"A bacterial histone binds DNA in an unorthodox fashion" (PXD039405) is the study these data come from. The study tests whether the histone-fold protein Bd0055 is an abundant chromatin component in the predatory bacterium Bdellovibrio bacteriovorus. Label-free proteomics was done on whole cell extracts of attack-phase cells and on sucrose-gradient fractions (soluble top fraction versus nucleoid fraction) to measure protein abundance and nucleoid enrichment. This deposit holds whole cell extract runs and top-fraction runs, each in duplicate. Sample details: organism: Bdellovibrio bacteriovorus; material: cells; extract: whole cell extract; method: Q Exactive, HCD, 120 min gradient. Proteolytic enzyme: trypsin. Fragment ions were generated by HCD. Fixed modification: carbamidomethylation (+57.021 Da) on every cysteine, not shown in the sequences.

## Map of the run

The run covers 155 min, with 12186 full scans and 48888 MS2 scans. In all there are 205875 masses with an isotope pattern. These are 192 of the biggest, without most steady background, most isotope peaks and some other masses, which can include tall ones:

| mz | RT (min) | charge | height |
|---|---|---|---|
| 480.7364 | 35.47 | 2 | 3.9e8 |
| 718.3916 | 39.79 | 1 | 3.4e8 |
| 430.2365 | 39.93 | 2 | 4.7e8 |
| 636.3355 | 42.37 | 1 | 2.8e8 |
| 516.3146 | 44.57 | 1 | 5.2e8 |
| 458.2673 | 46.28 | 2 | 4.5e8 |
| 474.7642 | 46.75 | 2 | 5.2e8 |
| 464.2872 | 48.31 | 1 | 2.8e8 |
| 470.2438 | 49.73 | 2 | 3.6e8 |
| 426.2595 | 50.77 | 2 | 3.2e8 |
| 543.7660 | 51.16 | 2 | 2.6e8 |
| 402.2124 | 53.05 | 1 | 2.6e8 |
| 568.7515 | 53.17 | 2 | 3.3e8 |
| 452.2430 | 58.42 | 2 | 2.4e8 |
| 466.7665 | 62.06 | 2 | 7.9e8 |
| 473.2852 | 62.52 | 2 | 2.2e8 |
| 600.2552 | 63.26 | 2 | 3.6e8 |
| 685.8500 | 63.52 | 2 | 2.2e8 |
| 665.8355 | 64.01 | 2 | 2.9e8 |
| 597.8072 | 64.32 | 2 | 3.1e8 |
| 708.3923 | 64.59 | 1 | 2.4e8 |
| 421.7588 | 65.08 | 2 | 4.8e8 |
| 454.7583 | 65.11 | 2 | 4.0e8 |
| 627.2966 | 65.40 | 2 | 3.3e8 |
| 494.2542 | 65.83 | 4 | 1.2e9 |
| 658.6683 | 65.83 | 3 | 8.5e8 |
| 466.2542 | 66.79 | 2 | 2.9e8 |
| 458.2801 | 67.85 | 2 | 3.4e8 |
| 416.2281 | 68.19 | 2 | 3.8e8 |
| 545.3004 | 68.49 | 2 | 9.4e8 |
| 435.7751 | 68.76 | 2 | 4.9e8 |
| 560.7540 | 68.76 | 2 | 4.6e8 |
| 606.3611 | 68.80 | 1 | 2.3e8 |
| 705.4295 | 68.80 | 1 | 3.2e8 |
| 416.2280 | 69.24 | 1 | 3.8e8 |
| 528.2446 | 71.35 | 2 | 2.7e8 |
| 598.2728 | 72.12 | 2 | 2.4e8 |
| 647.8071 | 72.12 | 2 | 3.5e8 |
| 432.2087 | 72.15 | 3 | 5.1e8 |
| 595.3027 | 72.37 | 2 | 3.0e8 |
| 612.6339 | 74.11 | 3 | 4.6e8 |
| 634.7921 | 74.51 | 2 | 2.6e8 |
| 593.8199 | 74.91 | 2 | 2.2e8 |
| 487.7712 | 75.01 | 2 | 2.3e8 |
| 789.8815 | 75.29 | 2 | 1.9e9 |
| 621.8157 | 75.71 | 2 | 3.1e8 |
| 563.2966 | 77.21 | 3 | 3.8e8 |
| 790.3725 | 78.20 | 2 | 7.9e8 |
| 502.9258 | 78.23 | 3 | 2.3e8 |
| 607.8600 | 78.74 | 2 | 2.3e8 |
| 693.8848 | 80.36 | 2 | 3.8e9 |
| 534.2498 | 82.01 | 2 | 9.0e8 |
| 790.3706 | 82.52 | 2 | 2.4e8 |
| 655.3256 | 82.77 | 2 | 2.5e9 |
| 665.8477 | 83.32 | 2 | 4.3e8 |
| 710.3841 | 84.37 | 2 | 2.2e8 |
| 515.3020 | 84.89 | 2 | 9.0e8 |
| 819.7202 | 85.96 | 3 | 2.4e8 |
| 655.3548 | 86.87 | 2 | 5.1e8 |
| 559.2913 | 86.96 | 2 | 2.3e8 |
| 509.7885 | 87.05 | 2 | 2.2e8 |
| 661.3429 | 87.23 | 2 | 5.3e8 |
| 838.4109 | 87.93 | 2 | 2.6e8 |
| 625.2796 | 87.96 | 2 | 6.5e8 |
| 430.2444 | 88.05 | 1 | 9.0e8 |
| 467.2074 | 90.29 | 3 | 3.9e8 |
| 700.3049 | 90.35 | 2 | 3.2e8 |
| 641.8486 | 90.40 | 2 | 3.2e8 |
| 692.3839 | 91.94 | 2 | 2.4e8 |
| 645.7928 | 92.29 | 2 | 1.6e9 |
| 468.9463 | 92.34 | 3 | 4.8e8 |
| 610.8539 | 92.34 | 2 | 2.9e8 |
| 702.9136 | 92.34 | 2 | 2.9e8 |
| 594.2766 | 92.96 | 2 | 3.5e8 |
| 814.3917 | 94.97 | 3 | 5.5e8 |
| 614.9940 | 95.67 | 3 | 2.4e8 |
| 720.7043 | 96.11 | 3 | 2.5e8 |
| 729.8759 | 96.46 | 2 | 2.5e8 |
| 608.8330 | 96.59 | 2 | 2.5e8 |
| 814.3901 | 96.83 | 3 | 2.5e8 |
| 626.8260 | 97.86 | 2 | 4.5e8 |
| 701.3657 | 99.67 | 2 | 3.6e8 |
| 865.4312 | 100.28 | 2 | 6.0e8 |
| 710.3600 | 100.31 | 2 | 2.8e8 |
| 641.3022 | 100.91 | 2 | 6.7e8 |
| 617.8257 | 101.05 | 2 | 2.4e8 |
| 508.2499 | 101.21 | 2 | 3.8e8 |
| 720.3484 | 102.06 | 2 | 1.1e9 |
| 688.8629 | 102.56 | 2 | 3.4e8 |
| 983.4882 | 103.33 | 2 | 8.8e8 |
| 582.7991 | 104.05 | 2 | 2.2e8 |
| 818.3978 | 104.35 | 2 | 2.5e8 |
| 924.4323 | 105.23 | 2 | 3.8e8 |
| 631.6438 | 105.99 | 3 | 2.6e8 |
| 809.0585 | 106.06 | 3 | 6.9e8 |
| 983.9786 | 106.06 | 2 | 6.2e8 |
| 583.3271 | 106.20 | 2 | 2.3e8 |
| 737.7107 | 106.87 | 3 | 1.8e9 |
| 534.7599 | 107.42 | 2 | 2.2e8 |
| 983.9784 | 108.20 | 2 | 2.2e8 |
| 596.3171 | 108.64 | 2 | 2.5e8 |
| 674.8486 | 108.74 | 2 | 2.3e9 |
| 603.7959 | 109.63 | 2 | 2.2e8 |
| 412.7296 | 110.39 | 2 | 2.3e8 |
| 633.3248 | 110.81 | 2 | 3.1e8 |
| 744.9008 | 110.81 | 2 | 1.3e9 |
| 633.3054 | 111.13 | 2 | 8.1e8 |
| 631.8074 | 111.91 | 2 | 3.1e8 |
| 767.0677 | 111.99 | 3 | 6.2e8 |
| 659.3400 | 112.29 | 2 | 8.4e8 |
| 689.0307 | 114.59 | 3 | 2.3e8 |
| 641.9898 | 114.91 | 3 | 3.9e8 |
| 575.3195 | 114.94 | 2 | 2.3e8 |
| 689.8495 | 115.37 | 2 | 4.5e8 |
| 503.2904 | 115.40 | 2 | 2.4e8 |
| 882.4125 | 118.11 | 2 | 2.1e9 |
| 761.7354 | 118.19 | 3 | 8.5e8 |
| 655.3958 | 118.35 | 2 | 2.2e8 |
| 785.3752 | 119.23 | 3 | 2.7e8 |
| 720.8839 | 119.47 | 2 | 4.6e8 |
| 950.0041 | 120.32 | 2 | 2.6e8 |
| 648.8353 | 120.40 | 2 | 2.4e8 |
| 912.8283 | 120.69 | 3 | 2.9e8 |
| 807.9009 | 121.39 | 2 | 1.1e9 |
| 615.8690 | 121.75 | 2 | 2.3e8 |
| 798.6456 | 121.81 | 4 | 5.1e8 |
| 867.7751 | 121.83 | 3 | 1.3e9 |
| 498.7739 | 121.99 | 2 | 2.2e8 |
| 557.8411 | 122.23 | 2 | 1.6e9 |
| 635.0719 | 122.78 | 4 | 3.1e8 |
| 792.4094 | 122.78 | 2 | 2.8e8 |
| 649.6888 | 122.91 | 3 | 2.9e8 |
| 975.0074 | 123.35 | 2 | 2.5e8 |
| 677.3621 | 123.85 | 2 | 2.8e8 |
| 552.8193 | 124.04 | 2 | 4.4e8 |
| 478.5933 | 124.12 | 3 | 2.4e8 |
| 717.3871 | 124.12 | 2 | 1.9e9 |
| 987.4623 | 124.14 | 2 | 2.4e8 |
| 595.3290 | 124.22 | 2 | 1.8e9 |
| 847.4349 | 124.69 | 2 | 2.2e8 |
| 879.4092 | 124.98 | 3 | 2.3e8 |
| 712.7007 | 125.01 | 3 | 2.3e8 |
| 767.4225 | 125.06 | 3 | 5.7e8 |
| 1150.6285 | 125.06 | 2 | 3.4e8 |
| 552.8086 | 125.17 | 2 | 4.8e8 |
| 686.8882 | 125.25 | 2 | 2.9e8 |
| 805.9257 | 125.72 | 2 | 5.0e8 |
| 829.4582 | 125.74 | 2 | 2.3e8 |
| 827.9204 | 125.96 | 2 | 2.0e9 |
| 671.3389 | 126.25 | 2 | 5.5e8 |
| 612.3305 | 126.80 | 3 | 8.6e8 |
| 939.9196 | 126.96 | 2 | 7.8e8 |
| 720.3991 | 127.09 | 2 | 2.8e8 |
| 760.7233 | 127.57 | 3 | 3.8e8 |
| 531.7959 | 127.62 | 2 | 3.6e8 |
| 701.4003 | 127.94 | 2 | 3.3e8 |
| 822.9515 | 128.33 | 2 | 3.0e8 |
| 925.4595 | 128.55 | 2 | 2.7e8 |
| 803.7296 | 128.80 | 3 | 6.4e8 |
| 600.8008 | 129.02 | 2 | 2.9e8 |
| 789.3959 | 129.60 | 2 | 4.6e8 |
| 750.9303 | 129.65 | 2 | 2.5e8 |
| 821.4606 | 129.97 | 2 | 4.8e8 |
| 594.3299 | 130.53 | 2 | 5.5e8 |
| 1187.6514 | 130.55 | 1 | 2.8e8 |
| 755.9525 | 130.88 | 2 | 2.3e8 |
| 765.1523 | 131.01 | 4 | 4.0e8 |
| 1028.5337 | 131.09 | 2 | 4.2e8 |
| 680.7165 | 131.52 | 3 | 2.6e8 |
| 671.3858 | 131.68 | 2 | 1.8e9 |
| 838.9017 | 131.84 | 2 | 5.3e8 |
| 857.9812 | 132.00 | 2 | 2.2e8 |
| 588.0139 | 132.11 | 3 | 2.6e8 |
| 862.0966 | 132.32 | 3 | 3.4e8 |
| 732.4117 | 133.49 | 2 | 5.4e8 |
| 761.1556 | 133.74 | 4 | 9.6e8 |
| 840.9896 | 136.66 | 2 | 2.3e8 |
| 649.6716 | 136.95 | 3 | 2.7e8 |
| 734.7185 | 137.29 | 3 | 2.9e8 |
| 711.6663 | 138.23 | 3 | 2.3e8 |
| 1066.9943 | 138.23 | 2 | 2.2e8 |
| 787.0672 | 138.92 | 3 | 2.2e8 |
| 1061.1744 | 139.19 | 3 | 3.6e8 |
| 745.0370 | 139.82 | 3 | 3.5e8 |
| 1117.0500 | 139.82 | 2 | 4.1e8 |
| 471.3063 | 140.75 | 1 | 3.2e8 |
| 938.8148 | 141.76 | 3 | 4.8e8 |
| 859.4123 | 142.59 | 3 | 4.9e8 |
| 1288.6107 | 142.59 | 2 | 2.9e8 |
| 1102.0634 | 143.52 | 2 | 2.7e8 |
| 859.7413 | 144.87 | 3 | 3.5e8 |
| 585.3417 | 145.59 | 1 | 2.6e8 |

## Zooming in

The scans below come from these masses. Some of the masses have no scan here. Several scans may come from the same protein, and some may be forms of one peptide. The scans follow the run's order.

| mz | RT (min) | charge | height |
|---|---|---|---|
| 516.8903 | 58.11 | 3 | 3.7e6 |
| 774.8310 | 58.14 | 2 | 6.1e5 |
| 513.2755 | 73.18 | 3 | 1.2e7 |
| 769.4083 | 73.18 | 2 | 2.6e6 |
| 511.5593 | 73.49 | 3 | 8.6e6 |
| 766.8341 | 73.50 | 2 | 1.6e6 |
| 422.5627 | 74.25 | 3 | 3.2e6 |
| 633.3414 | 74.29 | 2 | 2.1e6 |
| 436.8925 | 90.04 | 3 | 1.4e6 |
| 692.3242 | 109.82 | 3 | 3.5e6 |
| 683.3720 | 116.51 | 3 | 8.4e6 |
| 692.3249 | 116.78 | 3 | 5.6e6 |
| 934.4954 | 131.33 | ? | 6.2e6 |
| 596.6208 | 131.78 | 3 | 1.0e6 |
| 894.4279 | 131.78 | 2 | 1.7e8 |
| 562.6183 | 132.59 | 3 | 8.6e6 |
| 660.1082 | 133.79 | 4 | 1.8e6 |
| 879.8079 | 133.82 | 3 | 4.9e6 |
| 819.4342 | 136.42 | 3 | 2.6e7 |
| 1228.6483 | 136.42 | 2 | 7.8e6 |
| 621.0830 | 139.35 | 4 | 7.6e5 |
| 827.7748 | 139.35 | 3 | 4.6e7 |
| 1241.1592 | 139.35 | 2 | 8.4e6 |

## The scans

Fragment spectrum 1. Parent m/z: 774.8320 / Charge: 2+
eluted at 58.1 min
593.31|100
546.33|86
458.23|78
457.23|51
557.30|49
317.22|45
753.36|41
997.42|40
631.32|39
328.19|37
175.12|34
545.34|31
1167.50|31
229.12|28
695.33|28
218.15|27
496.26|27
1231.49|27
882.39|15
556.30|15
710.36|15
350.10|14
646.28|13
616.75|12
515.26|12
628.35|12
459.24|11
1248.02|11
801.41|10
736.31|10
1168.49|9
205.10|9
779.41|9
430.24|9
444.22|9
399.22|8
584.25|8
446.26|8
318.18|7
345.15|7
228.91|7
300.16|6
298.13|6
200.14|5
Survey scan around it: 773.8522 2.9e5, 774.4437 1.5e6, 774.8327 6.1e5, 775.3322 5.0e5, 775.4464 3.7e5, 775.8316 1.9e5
Assignment: FGISM[Oxidation]DECPPSHR
Chance of being right: 99%
From: DNA-directed RNA polymerase subunit beta (rpoB, Q6MJ09)
What each peak is: y1 = 175.12 | b2 = 205.10 | b3 = 318.18 | internal-SM[Oxidation]D = 350.10 | y4 = 496.26 | y5 = 593.31 | y6-NH3 = 736.31 | y6 = 753.36 | y7 = 882.39 | y8 = 997.42 | y10 = 1231.49

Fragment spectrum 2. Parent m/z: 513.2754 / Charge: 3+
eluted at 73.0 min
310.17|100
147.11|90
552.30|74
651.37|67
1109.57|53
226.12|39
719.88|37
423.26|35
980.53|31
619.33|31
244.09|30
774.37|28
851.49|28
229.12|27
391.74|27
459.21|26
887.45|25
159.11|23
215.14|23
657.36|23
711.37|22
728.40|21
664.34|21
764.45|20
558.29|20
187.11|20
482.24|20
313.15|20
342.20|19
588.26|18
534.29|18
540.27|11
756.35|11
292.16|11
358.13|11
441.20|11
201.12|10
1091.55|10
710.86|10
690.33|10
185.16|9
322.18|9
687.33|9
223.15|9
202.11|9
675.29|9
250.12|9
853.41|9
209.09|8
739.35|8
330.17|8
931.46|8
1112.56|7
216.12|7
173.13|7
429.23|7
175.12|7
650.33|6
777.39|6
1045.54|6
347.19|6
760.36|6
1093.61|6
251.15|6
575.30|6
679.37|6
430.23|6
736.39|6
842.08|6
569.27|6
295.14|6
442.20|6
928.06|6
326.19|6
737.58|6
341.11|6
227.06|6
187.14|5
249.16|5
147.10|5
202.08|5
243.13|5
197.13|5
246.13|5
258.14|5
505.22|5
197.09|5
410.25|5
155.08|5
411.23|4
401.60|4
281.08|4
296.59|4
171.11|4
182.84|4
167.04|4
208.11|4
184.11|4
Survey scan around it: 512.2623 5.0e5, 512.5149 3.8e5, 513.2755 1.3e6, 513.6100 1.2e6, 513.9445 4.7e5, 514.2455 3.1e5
Assignment: VSNKEESLVEIYK
Chance of being right: 99%
From: DNA-directed RNA polymerase subunit beta (rpoB, Q6MJ09)
What each peak is: y1 = 147.11 | a2 = 159.11 | internal-SL-CO = 173.13 | b2 = 187.11 | internal-SL = 201.12 | internal-SN = 202.08 | internal-EI-CO = 215.14 | internal-VE = 229.12 | internal-EI = 243.13 | internal-KE = 258.14 | y2-H2O = 292.16 | y2 = 310.17 | y5^2 = 326.19 | internal-SNK = 330.17 | internal-LVE = 342.20 | b4-H2O = 411.23 | y3 = 423.26 | internal-ESLV = 429.23 | y4-H2O = 534.29 | y4 = 552.30 | b5 = 558.29 | y10^2 = 619.33 | y5 = 651.37 | b6 = 687.33 | y12-H2O^2 = 710.86 | y12-NH3^2 = 711.37 | y12^2 = 719.88 | b7-H2O = 756.35 | y6 = 764.45 | b7 = 774.37 | y7 = 851.49 | b8 = 887.45 | y8 = 980.53 | y9-H2O = 1091.55 | y9 = 1109.57

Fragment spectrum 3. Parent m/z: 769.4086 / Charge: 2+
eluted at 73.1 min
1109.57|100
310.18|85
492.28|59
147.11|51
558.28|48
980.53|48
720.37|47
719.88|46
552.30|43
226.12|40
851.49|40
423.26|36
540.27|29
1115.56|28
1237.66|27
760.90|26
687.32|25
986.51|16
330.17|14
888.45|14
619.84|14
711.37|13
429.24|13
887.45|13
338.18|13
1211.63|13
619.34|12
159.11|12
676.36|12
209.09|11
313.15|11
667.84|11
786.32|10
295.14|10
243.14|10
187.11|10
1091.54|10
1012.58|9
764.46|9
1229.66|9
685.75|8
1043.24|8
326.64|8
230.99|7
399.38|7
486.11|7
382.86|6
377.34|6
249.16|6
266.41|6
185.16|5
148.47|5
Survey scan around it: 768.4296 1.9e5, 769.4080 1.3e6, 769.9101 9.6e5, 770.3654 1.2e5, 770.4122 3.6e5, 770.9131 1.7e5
Same neutral mass as scan 2, at another charge and at about the same time. The peaks in common include scan 2's y3, y4, y6, y7, y8, y9, y10^2 and y12^2.
Assignment: VSNKEESLVEIYK
Chance of being right: 99%
From: DNA-directed RNA polymerase subunit beta (rpoB, Q6MJ09)
What each peak is: y1 = 147.11 | a2 = 159.11 | b2 = 187.11 | internal-NK = 243.14 | y2 = 310.18 | internal-SNK = 330.17 | y3 = 423.26 | b4 = 429.24 | b5-H2O = 540.27 | y4 = 552.30 | b5 = 558.28 | y10^2 = 619.34 | y10^2 M+1 = 619.84 | y11-NH3^2 = 667.84 | y11^2 = 676.36 | b6 = 687.32 | y12-NH3^2 = 711.37 | y12^2 = 719.88 | y12^2 M+1 = 720.37 | precursor-NH3^2 = 760.90 | y6 = 764.46 | y7 = 851.49 | b8 = 887.45 | y8 = 980.53 | b9 = 986.51 | y9-H2O = 1091.54 | y9 = 1109.57 | b10 = 1115.56 | b11-NH3 = 1211.63 | y10 = 1237.66

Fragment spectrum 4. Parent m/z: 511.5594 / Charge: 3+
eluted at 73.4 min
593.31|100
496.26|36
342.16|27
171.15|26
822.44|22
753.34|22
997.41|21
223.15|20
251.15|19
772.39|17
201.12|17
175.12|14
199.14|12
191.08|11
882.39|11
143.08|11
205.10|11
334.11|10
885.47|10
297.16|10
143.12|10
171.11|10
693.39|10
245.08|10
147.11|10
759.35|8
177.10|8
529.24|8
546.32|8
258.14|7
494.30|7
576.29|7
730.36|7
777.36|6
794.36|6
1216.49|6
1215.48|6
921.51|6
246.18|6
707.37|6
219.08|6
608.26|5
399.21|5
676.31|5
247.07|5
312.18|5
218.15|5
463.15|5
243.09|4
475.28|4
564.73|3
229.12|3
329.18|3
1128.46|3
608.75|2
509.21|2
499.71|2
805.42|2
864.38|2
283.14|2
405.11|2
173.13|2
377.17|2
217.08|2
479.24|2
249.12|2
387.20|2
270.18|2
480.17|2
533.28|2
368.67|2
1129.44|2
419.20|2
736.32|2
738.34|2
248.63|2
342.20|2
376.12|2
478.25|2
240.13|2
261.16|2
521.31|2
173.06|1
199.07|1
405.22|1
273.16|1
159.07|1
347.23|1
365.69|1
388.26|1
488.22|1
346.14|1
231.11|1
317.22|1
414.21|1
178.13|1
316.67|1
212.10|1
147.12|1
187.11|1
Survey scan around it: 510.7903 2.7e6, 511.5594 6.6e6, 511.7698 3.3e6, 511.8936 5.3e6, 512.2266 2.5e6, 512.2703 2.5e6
Against scan 1, the neutral mass is about 15.99 Da lighter. Recurring here: scan 1's b2, y1, y4, y5, y6, y7 and y8. Shifted by that mass: scan 1's y10 to 1215.48.
Assignment: FGISMDECPPSHR
Chance of being right: 99%
From: DNA-directed RNA polymerase subunit beta (rpoB, Q6MJ09)
What each peak is: y1 = 175.12 | a2 = 177.10 | b2 = 205.10 | internal-GIS-H2O = 240.13 | y4^2 = 248.63 | internal-GIS = 258.14 | y5^2 = 297.16 | y2 = 312.18 | internal-SMD = 334.11 | y6-NH3^2 = 368.67 | internal-MDE = 376.12 | y6^2 = 377.17 | b4-H2O = 387.20 | y3 = 399.21 | internal-DEC = 405.11 | b4 = 405.22 | y4-H2O = 478.25 | y4-NH3 = 479.24 | y4 = 496.26 | y9^2 = 564.73 | y5-NH3 = 576.29 | y5 = 593.31 | y6-NH3 = 736.32 | y6 = 753.34 | y7-H2O = 864.38 | y7 = 882.39 | y8 = 997.41 | y9 = 1128.46 | y10 = 1215.48 | y10 M+1 = 1216.49

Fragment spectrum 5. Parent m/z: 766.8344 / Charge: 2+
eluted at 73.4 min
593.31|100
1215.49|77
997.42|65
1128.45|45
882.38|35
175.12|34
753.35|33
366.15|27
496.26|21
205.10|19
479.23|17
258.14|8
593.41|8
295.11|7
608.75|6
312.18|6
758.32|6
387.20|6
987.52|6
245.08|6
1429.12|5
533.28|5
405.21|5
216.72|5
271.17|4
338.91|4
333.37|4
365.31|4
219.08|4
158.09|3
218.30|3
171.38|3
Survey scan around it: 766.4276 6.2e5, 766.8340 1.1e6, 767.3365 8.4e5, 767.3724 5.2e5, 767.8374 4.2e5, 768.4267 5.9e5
The same neutral mass as scan 4, at another charge and at about the same time. Shared peaks include that scan's y2, y4, y5, y6, y7, y8, y9 and y10.
Assignment: FGISMDECPPSHR
Chance of being right: 99%
From: DNA-directed RNA polymerase subunit beta (rpoB, Q6MJ09)
What each peak is: y1-NH3 = 158.09 | y1 = 175.12 | b2 = 205.10 | internal-SM = 219.08 | internal-DE = 245.08 | internal-GIS = 258.14 | y2 = 312.18 | b4-H2O = 387.20 | b4 = 405.21 | y4-NH3 = 479.23 | y4 = 496.26 | y5 = 593.31 | y6 = 753.35 | precursor-NH3^2 = 758.32 | y7 = 882.38 | y8 = 997.42 | y9 = 1128.45 | y10 = 1215.49

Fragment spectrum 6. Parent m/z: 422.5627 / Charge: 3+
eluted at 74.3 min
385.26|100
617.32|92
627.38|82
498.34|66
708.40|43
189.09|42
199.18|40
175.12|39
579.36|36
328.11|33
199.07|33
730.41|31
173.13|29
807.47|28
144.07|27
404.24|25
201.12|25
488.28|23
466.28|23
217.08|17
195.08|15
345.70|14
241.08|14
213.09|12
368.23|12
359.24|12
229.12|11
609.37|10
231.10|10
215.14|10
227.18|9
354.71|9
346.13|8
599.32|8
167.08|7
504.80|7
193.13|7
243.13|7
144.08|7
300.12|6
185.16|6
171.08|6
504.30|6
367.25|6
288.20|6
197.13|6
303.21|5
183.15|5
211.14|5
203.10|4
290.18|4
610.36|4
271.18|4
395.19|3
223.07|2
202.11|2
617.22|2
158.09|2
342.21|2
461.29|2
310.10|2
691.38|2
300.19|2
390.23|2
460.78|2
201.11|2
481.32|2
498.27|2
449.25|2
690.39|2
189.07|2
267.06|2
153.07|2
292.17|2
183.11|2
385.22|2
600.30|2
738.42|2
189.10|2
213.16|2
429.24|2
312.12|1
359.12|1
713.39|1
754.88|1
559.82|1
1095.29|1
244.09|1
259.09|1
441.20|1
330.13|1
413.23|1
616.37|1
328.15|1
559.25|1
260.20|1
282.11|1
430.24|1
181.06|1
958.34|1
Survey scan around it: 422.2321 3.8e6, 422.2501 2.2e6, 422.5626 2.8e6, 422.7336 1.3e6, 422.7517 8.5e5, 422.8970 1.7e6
Assignment: EESLVEIYKR
Chance of being right: 99%
From: DNA-directed RNA polymerase subunit beta (rpoB, Q6MJ09)
What each peak is: y1-NH3 = 158.09 | y1 = 175.12 | a2 = 231.10 | b2-H2O = 241.08 | b2 = 259.09 | y4^2 = 290.18 | internal-SLV = 300.19 | y2 = 303.21 | b3-H2O = 328.11 | y5-H2O^2 = 345.70 | b3 = 346.13 | y5^2 = 354.71 | y6^2 = 404.24 | internal-ESLV = 429.24 | b4-H2O = 441.20 | y3-NH3 = 449.25 | y7^2 = 460.78 | y7^2 M+1 = 461.29 | y3 = 466.28 | y8^2 = 504.30 | y8^2 M+1 = 504.80 | y9-H2O^2 = 559.82 | y4 = 579.36 | y5-H2O = 690.39 | y5-NH3 = 691.38 | y5 = 708.40 | y6 = 807.47
Further peaks fit a co-eluting peptide: LLEEALR/2 at m/z 422.25, with b2 = 227.18 | y2 = 288.20 | y3 = 359.24 | y4 = 488.28 | y5 = 617.32 | y6 = 730.41

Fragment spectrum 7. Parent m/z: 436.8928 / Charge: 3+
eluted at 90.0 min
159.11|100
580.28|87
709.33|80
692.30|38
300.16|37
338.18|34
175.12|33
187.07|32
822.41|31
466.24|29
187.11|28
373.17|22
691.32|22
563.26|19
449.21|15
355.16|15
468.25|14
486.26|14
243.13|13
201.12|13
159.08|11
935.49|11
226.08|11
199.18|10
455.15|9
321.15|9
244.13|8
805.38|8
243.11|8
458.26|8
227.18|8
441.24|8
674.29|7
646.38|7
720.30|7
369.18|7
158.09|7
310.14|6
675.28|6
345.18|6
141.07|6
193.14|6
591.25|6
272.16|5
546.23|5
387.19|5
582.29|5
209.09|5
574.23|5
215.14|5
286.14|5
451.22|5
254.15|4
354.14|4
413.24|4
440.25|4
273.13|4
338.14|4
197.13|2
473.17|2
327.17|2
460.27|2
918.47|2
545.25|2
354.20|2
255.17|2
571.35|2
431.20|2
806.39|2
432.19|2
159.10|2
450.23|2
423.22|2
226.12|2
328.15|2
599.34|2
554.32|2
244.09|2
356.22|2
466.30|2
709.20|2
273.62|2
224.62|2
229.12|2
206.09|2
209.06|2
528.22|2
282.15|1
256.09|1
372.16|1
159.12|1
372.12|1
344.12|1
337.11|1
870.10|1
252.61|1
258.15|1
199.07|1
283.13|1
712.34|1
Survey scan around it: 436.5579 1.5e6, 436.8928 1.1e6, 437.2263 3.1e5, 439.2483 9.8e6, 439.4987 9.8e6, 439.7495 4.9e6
Assignment: SVGELLENQYR picked at isotope +1
Chance of being right: 99%
From: DNA-directed RNA polymerase subunit beta (rpoB, Q6MJ09)
What each peak is: y1-NH3 = 158.09 | internal-GE-CO = 159.08 | a2 = 159.11 | y1 = 175.12 | internal-GE = 187.07 | b2 = 187.11 | internal-LL-CO = 199.18 | internal-EL-CO = 215.14 | internal-EN-H2O = 226.08 | b3-H2O = 226.12 | internal-LL = 227.18 | internal-NQ = 243.11 | internal-EL = 243.13 | internal-EN = 244.09 | b3 = 244.13 | internal-GEL-H2O = 282.15 | internal-VGE = 286.14 | internal-GEL = 300.16 | y2-NH3 = 321.15 | y2 = 338.18 | a4 = 345.18 | internal-ELL = 356.22 | b4 = 373.17 | internal-GELL = 413.24 | y3-NH3 = 449.21 | a5 = 458.26 | y3 = 466.24 | y7^2 = 468.25 | b5 = 486.26 | y4-NH3 = 563.26 | a6 = 571.35 | y4 = 580.28 | b6 = 599.34 | y5-H2O = 691.32 | y5-NH3 = 692.30 | y5 = 709.33 | y6-NH3 = 805.38 | y6 = 822.41 | y7-NH3 = 918.47 | y7 = 935.49

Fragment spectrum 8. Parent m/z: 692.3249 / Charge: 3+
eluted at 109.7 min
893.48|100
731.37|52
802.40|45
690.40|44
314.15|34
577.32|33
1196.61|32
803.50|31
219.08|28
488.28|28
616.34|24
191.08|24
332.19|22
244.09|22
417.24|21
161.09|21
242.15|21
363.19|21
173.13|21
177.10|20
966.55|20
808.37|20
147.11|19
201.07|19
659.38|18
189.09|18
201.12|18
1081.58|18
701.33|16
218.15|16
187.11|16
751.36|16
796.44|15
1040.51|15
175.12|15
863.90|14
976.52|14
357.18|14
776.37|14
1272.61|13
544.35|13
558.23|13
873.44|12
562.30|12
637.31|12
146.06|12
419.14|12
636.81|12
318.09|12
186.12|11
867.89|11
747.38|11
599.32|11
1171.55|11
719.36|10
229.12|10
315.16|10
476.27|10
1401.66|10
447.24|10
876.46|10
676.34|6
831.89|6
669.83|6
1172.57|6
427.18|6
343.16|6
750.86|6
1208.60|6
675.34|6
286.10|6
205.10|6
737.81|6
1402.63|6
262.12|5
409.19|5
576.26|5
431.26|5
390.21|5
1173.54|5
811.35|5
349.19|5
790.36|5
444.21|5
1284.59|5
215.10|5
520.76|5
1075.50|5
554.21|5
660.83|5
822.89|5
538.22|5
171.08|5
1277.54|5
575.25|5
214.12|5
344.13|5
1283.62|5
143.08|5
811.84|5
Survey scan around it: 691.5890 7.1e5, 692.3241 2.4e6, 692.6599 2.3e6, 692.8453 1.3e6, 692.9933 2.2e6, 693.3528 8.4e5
Assignment: MSLQDVETMM[Oxidation]PHDLVNAK
Chance of being right: 99%
From: DNA-directed RNA polymerase subunit beta (rpoB, Q6MJ09)
What each peak is: y1 = 147.11 | a2 = 191.08 | b2-H2O = 201.07 | y2-NH3 = 201.12 | y2 = 218.15 | b2 = 219.08 | b3-H2O = 314.15 | y3-NH3 = 315.16 | y3 = 332.19 | internal-QDV = 343.16 | internal-LQD = 357.18 | y7-NH3^2 = 390.21 | y4 = 431.26 | internal-SLQD = 444.21 | y8^2 = 447.24 | y9^2 = 520.76 | y5 = 544.35 | b5-NH3 = 558.23 | internal-PHDLV = 562.30 | b5 = 575.25 | y11^2 = 636.81 | y11^2 M+1 = 637.31 | y6 = 659.38 | internal-PHDLVN = 676.34 | y12^2 = 701.33 | y13^2 = 750.86 | y14-CH4SO^2 = 776.37 | y7 = 796.44 | y14^2 = 808.37 | y15-NH3^2 = 863.90 | y8-NH3 = 876.46 | y8 = 893.48 | y9-CH4SO = 976.52 | y9 = 1040.51 | y10 = 1171.55 | y11-CH4SO = 1208.60 | y11 = 1272.61 | y12 = 1401.66

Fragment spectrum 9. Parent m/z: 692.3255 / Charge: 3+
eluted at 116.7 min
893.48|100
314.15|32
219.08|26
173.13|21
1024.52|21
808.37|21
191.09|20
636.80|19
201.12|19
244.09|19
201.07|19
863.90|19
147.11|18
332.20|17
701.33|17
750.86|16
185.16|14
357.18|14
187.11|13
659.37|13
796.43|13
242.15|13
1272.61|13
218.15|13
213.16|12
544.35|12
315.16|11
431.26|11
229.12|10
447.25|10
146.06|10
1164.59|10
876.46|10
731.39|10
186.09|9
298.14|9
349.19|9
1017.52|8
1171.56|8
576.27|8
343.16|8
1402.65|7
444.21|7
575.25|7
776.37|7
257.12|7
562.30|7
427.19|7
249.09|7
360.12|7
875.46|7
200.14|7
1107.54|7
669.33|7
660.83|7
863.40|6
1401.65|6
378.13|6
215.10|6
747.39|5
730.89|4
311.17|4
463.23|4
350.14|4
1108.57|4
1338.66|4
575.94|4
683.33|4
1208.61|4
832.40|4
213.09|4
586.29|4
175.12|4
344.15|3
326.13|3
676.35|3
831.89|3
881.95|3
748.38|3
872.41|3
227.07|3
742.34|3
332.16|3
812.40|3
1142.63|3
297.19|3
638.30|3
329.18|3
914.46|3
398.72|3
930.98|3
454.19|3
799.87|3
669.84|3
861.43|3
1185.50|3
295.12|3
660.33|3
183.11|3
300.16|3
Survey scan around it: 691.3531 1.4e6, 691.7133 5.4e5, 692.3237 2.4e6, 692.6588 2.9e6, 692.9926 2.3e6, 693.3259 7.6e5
The same precursor as scan 8, but 7 min later. A modification may sit on another residue here, which would move the fragments between the two sites. Shared peaks include scan 8's y8^2, y10, y11, y11^2, y12, y12^2, y13^2 and y14^2.
Assignment: MSLQDVETM[Oxidation]MPHDLVNAK
Chance of being right: 98%
From: DNA-directed RNA polymerase subunit beta (rpoB, Q6MJ09)
What each peak is: y1 = 147.11 | internal-LV-CO = 185.16 | internal-NA = 186.09 | internal-DV-CO = 187.11 | a2 = 191.09 | y2-H2O = 200.14 | b2-H2O = 201.07 | y2-NH3 = 201.12 | internal-LV = 213.16 | internal-DV = 215.10 | y2 = 218.15 | b2 = 219.08 | internal-VE = 229.12 | internal-LQ = 242.15 | internal-QD = 244.09 | internal-TM[Oxidation] = 249.09 | internal-SLQ-H2O = 311.17 | b3-H2O = 314.15 | y3-NH3 = 315.16 | internal-DVE-H2O = 326.13 | internal-SLQ = 329.18 | b3 = 332.16 | y3 = 332.20 | internal-QDV = 343.16 | internal-DVE = 344.15 | internal-PHD = 350.14 | internal-LQD = 357.18 | internal-ETM[Oxidation]-H2O = 360.12 | internal-ETM[Oxidation] = 378.13 | y7^2 = 398.72 | y4 = 431.26 | internal-SLQD = 444.21 | y8^2 = 447.25 | internal-PHDL = 463.23 | y5 = 544.35 | internal-PHDLV = 562.30 | b5 = 575.25 | y10^2 = 586.29 | y11^2 = 636.80 | y6 = 659.37 | y12-CH4SO^2 = 669.33 | y12^2 = 701.33 | y13-NH3^2 = 742.34 | y13^2 = 750.86 | y7 = 796.43 | y14-NH3^2 = 799.87 | y14^2 = 808.37 | y15-H2O^2 = 863.40 | y15-NH3^2 = 863.90 | y8-H2O = 875.46 | y8-NH3 = 876.46 | y8 = 893.48 | y9 = 1024.52 | y10 = 1171.56 | y11-CH4SO = 1208.61 | y11 = 1272.61 | y12 = 1401.65 | y12 M+1 = 1402.65

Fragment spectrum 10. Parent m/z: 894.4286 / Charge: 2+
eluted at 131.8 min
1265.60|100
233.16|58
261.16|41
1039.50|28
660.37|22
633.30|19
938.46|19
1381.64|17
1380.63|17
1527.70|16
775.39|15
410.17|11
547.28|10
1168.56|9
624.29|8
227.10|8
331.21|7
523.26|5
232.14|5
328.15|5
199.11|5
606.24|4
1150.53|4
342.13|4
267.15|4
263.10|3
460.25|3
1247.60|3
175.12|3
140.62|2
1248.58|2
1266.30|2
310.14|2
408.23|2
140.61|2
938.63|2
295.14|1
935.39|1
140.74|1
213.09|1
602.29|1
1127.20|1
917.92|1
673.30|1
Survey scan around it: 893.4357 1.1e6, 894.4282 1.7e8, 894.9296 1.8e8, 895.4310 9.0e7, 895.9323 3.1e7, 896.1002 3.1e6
Assignment: LFFDPETYDLSEVGR
Chance of being right: 99%
From: DNA-directed RNA polymerase subunit beta (rpoB, Q6MJ09)
What each peak is: y1 = 175.12 | internal-PE-CO = 199.11 | internal-DP = 213.09 | internal-PE = 227.10 | y2 = 232.14 | a2 = 233.16 | b2 = 261.16 | internal-FD = 263.10 | internal-FF-CO = 267.15 | internal-FF = 295.14 | internal-PET-H2O = 310.14 | internal-PET = 328.15 | y3 = 331.21 | internal-DPE = 342.13 | b3 = 408.23 | internal-FFD = 410.17 | y4 = 460.25 | b4 = 523.26 | y5 = 547.28 | b5-H2O = 602.29 | internal-PETYD = 606.24 | y11-H2O^2 = 624.29 | y11^2 = 633.30 | y6 = 660.37 | y7 = 775.39 | y8 = 938.46 | y9 = 1039.50 | y10-H2O = 1150.53 | y10 = 1168.56 | y11-H2O = 1247.60 | y11-NH3 = 1248.58 | y11 = 1265.60 | y12 = 1380.63 | y12 M+1 = 1381.64 | y13 = 1527.70

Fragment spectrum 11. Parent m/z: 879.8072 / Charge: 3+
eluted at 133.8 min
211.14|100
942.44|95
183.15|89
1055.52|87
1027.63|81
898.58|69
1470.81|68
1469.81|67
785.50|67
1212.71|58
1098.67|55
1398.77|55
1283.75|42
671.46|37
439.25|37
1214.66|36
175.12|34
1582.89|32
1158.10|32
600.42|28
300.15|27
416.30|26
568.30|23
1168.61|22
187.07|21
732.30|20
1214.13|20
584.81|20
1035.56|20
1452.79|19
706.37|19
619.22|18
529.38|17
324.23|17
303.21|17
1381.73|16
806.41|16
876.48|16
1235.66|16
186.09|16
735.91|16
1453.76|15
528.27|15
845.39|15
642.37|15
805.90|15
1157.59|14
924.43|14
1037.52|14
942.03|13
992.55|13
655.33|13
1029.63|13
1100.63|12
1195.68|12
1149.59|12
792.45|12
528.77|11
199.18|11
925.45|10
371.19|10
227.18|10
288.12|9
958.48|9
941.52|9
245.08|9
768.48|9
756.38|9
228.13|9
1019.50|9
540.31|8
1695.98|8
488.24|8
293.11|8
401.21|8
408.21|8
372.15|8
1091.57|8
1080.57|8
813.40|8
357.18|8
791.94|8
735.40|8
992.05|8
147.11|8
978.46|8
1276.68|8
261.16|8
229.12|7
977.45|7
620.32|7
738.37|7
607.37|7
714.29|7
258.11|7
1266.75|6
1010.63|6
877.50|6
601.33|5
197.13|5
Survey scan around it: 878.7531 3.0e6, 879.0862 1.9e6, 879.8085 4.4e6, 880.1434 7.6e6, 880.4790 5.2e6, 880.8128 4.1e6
Assignment: PLIDESTGEIIADANAELNAAIIKR
Chance of being right: 99%
From: DNA-directed RNA polymerase subunit beta (rpoB, Q6MJ09)
What each peak is: y1 = 175.12 | a2 = 183.15 | internal-AN = 186.09 | internal-GE = 187.07 | internal-LI-CO = 199.18 | b2 = 211.14 | internal-LI = 227.18 | internal-LN = 228.13 | internal-ID = 229.12 | internal-DE = 245.08 | internal-ADA = 258.11 | internal-TGE = 288.12 | internal-GEI = 300.15 | y2 = 303.21 | b3 = 324.23 | internal-ELN = 357.18 | internal-IADA = 371.19 | internal-ADAN = 372.15 | internal-TGEI = 401.21 | y3 = 416.30 | b4 = 439.25 | y4 = 529.38 | a5 = 540.31 | b5 = 568.30 | y5 = 600.42 | y12^2 = 642.37 | b6 = 655.33 | y6 = 671.46 | y14^2 = 735.40 | b7-H2O = 738.37 | b7 = 756.38 | y7-NH3 = 768.48 | y7 = 785.50 | y15^2 = 791.94 | y15^2 M+1 = 792.45 | b8 = 813.40 | y8 = 898.58 | b9-H2O = 924.43 | y18^2 = 941.52 | y18^2 M+1 = 942.03 | b9 = 942.44 | y19^2 = 992.05 | y9 = 1027.63 | y20^2 = 1035.56 | b10-H2O = 1037.52 | b10 = 1055.52 | y21-NH3^2 = 1091.57 | y10 = 1098.67 | y22^2 = 1157.59 | y22^2 M+1 = 1158.10 | b11 = 1168.61 | y11-NH3 = 1195.68 | y11 = 1212.71 | y23^2 = 1214.13 | y12 = 1283.75 | y13-NH3 = 1381.73 | y13 = 1398.77 | y14-NH3 = 1452.79 | y14 = 1469.81 | y14 M+1 = 1470.81 | y15 = 1582.89 | y16 = 1695.98

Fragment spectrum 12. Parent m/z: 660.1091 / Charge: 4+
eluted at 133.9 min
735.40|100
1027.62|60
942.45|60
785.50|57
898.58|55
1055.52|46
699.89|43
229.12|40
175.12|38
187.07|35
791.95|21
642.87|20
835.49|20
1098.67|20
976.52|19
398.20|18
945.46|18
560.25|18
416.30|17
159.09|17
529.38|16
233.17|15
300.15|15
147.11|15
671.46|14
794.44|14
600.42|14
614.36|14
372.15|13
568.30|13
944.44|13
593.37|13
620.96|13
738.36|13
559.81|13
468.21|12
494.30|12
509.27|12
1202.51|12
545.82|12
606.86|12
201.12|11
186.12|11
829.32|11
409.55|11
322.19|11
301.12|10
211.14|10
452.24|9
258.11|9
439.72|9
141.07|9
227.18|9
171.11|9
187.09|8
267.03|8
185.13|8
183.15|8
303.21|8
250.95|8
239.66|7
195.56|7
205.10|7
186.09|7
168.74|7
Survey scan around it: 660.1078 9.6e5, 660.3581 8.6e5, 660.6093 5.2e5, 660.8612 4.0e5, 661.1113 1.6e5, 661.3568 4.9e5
Same neutral mass as scan 11, in a different charge state and at about the same time. The peaks in common include scan 11's y5, y6, y7, y8, y9, y10, y14^2 and y15^2.
Assignment: PLIDESTGEIIADANAELNAAIIKR
Chance of being right: 99%
From: DNA-directed RNA polymerase subunit beta (rpoB, Q6MJ09)
What each peak is: y1 = 175.12 | a2 = 183.15 | internal-IA = 185.13 | internal-AN = 186.09 | internal-GE = 187.07 | internal-ID-CO = 201.12 | b2 = 211.14 | internal-LI = 227.18 | internal-ID = 229.12 | internal-ADA = 258.11 | internal-GEI = 300.15 | internal-DAN = 301.12 | y2 = 303.21 | internal-ADAN = 372.15 | y3 = 416.30 | y4 = 529.38 | b5 = 568.30 | y5 = 600.42 | y11^2 = 606.86 | y6 = 671.46 | y13^2 = 699.89 | y14^2 = 735.40 | b7-H2O = 738.36 | y7 = 785.50 | y15^2 = 791.95 | y8 = 898.58 | b9 = 942.45 | y9 = 1027.62 | b10 = 1055.52 | y10 = 1098.67

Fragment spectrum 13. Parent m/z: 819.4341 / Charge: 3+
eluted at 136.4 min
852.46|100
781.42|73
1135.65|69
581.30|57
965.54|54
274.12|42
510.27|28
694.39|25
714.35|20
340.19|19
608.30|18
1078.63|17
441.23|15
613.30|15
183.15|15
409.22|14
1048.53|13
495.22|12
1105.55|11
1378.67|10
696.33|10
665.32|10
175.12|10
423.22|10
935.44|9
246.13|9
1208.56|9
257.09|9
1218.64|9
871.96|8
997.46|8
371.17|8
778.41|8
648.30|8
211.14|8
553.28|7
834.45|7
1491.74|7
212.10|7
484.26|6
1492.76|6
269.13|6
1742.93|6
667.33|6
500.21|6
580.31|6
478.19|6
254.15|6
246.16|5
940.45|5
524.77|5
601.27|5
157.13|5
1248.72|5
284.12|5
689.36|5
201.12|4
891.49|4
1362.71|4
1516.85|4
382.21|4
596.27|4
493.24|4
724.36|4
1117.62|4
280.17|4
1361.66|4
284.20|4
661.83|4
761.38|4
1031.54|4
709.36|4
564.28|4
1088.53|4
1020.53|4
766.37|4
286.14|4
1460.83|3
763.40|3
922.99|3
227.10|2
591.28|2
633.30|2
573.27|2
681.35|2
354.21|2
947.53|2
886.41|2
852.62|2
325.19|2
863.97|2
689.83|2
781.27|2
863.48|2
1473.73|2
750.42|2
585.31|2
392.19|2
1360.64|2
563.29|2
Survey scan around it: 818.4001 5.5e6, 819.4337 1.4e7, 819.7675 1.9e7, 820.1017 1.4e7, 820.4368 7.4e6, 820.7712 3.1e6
Assignment: ICPIETPEGPNIGLIASLATYAR
Chance of being right: 99%
From: DNA-directed RNA polymerase subunit beta (rpoB, Q6MJ09)
What each peak is: y1 = 175.12 | internal-PI-CO = 183.15 | internal-SL = 201.12 | internal-PI = 211.14 | internal-PN = 212.10 | internal-PE = 227.10 | a2 = 246.13 | y2 = 246.16 | internal-GPN = 269.13 | b2 = 274.12 | internal-PEG = 284.12 | internal-IGL = 284.20 | internal-PNI = 325.19 | internal-PIE = 340.19 | b3 = 371.17 | y7-H2O^2 = 382.21 | y3-NH3 = 392.19 | y3 = 409.22 | internal-PIET = 441.23 | b4 = 484.26 | y4-NH3 = 493.24 | internal-PEGPN = 495.22 | internal-CPIE = 500.21 | y4 = 510.27 | y5-H2O = 563.29 | y5 = 581.30 | internal-PEGPNI = 608.30 | b5 = 613.30 | internal-PIETPE = 667.33 | y6 = 694.39 | b6-H2O = 696.33 | b6 = 714.35 | y15-NH3^2 = 750.42 | y7-H2O = 763.40 | y7 = 781.42 | y8-H2O = 834.45 | y8 = 852.46 | b8 = 940.45 | y9-H2O = 947.53 | y9 = 965.54 | b9 = 997.46 | y10 = 1078.63 | y11 = 1135.65 | b11 = 1208.56 | y12 = 1248.72 | b13-H2O = 1360.64 | b13 = 1378.67 | b14-H2O = 1473.73 | b14 = 1491.74 | y15 = 1516.85 | y17 = 1742.93

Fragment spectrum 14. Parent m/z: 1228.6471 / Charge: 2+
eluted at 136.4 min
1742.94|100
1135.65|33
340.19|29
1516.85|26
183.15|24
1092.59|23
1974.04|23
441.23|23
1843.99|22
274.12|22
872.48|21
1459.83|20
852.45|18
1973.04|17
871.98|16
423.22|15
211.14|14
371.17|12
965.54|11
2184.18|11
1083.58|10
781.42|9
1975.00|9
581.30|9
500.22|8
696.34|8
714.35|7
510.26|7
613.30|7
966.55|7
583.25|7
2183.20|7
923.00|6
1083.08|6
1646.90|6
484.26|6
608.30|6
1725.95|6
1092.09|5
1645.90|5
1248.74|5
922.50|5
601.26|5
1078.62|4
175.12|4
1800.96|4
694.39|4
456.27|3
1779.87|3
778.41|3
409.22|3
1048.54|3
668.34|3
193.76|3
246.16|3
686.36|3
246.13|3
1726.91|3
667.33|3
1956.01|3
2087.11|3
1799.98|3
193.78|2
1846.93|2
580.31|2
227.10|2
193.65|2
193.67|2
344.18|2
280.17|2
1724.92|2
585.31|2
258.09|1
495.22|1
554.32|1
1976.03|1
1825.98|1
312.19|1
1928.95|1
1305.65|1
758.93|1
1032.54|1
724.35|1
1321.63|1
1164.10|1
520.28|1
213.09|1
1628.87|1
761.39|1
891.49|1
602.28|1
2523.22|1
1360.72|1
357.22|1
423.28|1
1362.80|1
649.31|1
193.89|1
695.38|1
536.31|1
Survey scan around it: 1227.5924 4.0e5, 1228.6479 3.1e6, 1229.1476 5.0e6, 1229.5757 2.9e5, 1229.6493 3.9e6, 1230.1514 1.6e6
Same neutral mass as scan 13, in a different charge state and at about the same time. Shared peaks include that scan's y7, y8, y9, y10, y11, y12, y15 and y17.
Assignment: ICPIETPEGPNIGLIASLATYAR
Chance of being right: 99%
From: DNA-directed RNA polymerase subunit beta (rpoB, Q6MJ09)
What each peak is: y1 = 175.12 | internal-PI-CO = 183.15 | internal-PI = 211.14 | internal-PE = 227.10 | a2 = 246.13 | y2 = 246.16 | internal-CP = 258.09 | b2 = 274.12 | internal-PIE = 340.19 | b3 = 371.17 | y3 = 409.22 | internal-PIET = 441.23 | a4 = 456.27 | b4 = 484.26 | internal-PEGPN = 495.22 | internal-CPIE = 500.22 | y4 = 510.26 | y5 = 581.30 | a5 = 585.31 | internal-PEGPNI = 608.30 | b5 = 613.30 | internal-PIETPE = 667.33 | a6 = 686.36 | y6 = 694.39 | b6-H2O = 696.34 | b6 = 714.35 | y15^2 = 758.93 | y7 = 781.42 | y8 = 852.45 | y17^2 = 871.98 | y17^2 M+1 = 872.48 | y18^2 = 922.50 | y18^2 M+1 = 923.00 | y9 = 965.54 | y10 = 1078.62 | y21-H2O^2 = 1083.08 | y21-NH3^2 = 1083.58 | y21^2 = 1092.09 | y11 = 1135.65 | y12 = 1248.74 | b12 = 1321.63 | y14 = 1459.83 | y15 = 1516.85 | y16-NH3 = 1628.87 | y16 = 1645.90 | y16 M+1 = 1646.90 | y17-H2O = 1724.92 | y17 = 1742.94 | y18-H2O = 1825.98 | y18 = 1843.99 | y19-NH3 = 1956.01 | y19 = 1973.04 | y19 M+1 = 1974.04

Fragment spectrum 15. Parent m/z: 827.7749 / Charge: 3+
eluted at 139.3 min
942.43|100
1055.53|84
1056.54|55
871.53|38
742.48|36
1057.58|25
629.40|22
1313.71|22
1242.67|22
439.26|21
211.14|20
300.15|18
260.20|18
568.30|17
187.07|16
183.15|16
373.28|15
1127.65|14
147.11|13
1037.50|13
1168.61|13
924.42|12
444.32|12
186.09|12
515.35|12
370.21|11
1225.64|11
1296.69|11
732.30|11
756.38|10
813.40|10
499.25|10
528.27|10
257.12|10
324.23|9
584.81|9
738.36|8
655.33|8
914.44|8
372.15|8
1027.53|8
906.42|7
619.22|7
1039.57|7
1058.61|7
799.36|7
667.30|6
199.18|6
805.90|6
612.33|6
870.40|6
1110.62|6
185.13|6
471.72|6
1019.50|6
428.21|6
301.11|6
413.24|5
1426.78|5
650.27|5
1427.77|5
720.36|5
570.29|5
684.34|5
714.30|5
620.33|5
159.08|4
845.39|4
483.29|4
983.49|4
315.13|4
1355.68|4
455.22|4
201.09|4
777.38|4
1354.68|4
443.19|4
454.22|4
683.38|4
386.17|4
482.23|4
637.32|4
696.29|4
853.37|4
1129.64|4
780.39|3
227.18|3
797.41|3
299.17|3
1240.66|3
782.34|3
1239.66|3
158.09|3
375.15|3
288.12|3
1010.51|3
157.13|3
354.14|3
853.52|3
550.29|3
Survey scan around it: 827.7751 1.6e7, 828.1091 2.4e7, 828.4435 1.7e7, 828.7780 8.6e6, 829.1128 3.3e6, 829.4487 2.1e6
Relative to scan 11, the neutral mass is about 156.10 Da lighter. Shared peaks include scan 11's b3, b4, b5, b6, b7, b8, b10 and b11. Moved by the same mass: scan 11's y2 to 147.11 (y1 here), y3 to 260.20 (y2 here), y4 to 373.28 (y3 here), y5 to 444.32 (y4 here), y6 to 515.35 (y5 here).
Assignment: PLIDESTGEIIADANAELNAAIIK
Chance of being right: 99%
From: DNA-directed RNA polymerase subunit beta (rpoB, Q6MJ09)
What each peak is: y1 = 147.11 | internal-IA-CO = 157.13 | internal-AN-CO = 158.09 | internal-TG = 159.08 | a2 = 183.15 | internal-IA = 185.13 | internal-AN = 186.09 | internal-GE = 187.07 | internal-LI-CO = 199.18 | internal-AE = 201.09 | b2 = 211.14 | internal-LI = 227.18 | internal-ANA = 257.12 | y2 = 260.20 | internal-TGE = 288.12 | internal-LNA = 299.17 | internal-GEI = 300.15 | internal-DAN = 301.11 | internal-NAE = 315.13 | b3 = 324.23 | internal-LNAA = 370.21 | internal-ADAN = 372.15 | y3 = 373.28 | internal-ESTG = 375.15 | internal-ANAE = 386.17 | internal-GEII = 413.24 | internal-NAEL = 428.21 | b4 = 439.26 | y4 = 444.32 | y5 = 515.35 | b5-H2O = 550.29 | b5 = 568.30 | y6 = 629.40 | b6-H2O = 637.32 | b6 = 655.33 | b7-H2O = 738.36 | y7 = 742.48 | b7 = 756.38 | b8 = 813.40 | y8-H2O = 853.52 | y8 = 871.53 | a10 = 1027.53 | y10-NH3 = 1039.57 | b10 = 1055.53 | y11-NH3 = 1110.62 | y11 = 1127.65 | b11 = 1168.61 | y12-NH3 = 1225.64 | y12 = 1242.67 | y13-NH3 = 1296.69 | y13 = 1313.71 | b13 = 1354.68 | b13 M+1 = 1355.68 | y14 = 1426.78

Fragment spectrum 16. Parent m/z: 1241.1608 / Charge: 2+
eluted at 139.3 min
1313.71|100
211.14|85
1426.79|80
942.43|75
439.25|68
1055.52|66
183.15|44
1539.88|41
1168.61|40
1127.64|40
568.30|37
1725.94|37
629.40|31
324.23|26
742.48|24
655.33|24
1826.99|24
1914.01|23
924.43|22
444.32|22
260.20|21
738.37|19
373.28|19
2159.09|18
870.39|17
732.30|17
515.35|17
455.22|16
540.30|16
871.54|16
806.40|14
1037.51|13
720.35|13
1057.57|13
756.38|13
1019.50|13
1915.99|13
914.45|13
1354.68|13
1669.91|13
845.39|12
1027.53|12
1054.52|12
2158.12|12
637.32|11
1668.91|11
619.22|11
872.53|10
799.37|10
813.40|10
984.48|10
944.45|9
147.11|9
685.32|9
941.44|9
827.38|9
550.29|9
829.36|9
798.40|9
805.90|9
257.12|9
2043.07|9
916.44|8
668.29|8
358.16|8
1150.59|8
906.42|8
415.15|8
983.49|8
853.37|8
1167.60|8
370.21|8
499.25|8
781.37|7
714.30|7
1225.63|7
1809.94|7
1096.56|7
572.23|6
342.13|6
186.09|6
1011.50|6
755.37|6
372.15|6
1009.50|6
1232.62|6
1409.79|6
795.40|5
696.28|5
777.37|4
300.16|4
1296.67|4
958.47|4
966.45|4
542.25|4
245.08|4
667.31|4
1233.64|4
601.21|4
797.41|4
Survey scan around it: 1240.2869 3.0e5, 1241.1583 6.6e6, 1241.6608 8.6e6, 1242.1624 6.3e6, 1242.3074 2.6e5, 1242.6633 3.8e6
Same neutral mass as scan 15, in a different charge state and at about the same time. The peaks in common include scan 15's y3, y4, y5, y6, y7, y11, y13 and y14.
Assignment: PLIDESTGEIIADANAELNAAIIK
Chance of being right: 99%
From: DNA-directed RNA polymerase subunit beta (rpoB, Q6MJ09)
What each peak is: y1 = 147.11 | a2 = 183.15 | internal-AN = 186.09 | b2 = 211.14 | internal-DE = 245.08 | internal-ANA = 257.12 | y2 = 260.20 | internal-GEI = 300.16 | b3 = 324.23 | internal-IDE = 358.16 | internal-LNAA = 370.21 | internal-ADAN = 372.15 | y3 = 373.28 | b4 = 439.25 | y4 = 444.32 | y5 = 515.35 | a5 = 540.30 | b5-H2O = 550.29 | b5 = 568.30 | y6 = 629.40 | b6-H2O = 637.32 | b6 = 655.33 | b7-H2O = 738.37 | y7 = 742.48 | b7 = 756.38 | b8-H2O = 795.40 | b8 = 813.40 | a9 = 914.45 | b9-H2O = 924.43 | b9 = 942.43 | a10 = 1027.53 | b10-H2O = 1037.51 | b10 = 1055.52 | y11 = 1127.64 | b11-H2O = 1150.59 | b11 = 1168.61 | y12-NH3 = 1225.63 | y13-NH3 = 1296.67 | y13 = 1313.71 | b13 = 1354.68 | y14 = 1426.79 | y15 = 1539.88 | y16 = 1668.91 | y16 M+1 = 1669.91 | y17 = 1725.94 | y18-NH3 = 1809.94 | y18 = 1826.99 | y19 = 1914.01 | y20 = 2043.07

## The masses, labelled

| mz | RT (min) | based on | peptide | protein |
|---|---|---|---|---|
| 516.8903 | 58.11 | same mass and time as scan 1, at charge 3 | FGISM[Oxidation]DECPPSHR | rpoB |
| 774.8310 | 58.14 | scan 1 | FGISM[Oxidation]DECPPSHR | rpoB |
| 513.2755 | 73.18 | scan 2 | VSNKEESLVEIYK | rpoB |
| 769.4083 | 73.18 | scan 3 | VSNKEESLVEIYK | rpoB |
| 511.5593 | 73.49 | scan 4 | FGISMDECPPSHR | rpoB |
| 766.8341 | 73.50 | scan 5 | FGISMDECPPSHR | rpoB |
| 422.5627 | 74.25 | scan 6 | EESLVEIYKR | rpoB |
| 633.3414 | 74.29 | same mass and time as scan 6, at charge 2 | EESLVEIYKR | rpoB |
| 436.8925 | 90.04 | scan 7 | SVGELLENQYR picked at isotope +1 | rpoB |
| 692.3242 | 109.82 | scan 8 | MSLQDVETMM[Oxidation]PHDLVNAK | rpoB |
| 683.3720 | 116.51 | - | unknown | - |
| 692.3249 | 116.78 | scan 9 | MSLQDVETM[Oxidation]MPHDLVNAK | rpoB |
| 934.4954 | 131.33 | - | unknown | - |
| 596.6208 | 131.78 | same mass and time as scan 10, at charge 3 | LFFDPETYDLSEVGR | rpoB |
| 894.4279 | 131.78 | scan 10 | LFFDPETYDLSEVGR | rpoB |
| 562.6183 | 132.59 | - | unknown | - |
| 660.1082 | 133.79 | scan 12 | PLIDESTGEIIADANAELNAAIIKR | rpoB |
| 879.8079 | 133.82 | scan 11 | PLIDESTGEIIADANAELNAAIIKR | rpoB |
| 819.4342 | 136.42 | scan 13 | ICPIETPEGPNIGLIASLATYAR | rpoB |
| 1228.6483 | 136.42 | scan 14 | ICPIETPEGPNIGLIASLATYAR | rpoB |
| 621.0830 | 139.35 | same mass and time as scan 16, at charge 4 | PLIDESTGEIIADANAELNAAIIK | rpoB |
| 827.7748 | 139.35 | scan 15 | PLIDESTGEIIADANAELNAAIIK | rpoB |
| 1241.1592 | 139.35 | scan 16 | PLIDESTGEIIADANAELNAAIIK | rpoB |

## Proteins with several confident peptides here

- Scans 1, 2, 3, 4, 5, 6, 7, 8, 9, 10, 11, 12, 13, 14, 15 and 16: 9 peptides of DNA-directed RNA polymerase subunit beta (rpoB, Q6MJ09). These scans cover residues 320-344, 376-389, 408-422, 429-441, 478-488, 502-519 and 581-603 of its 1412 residues.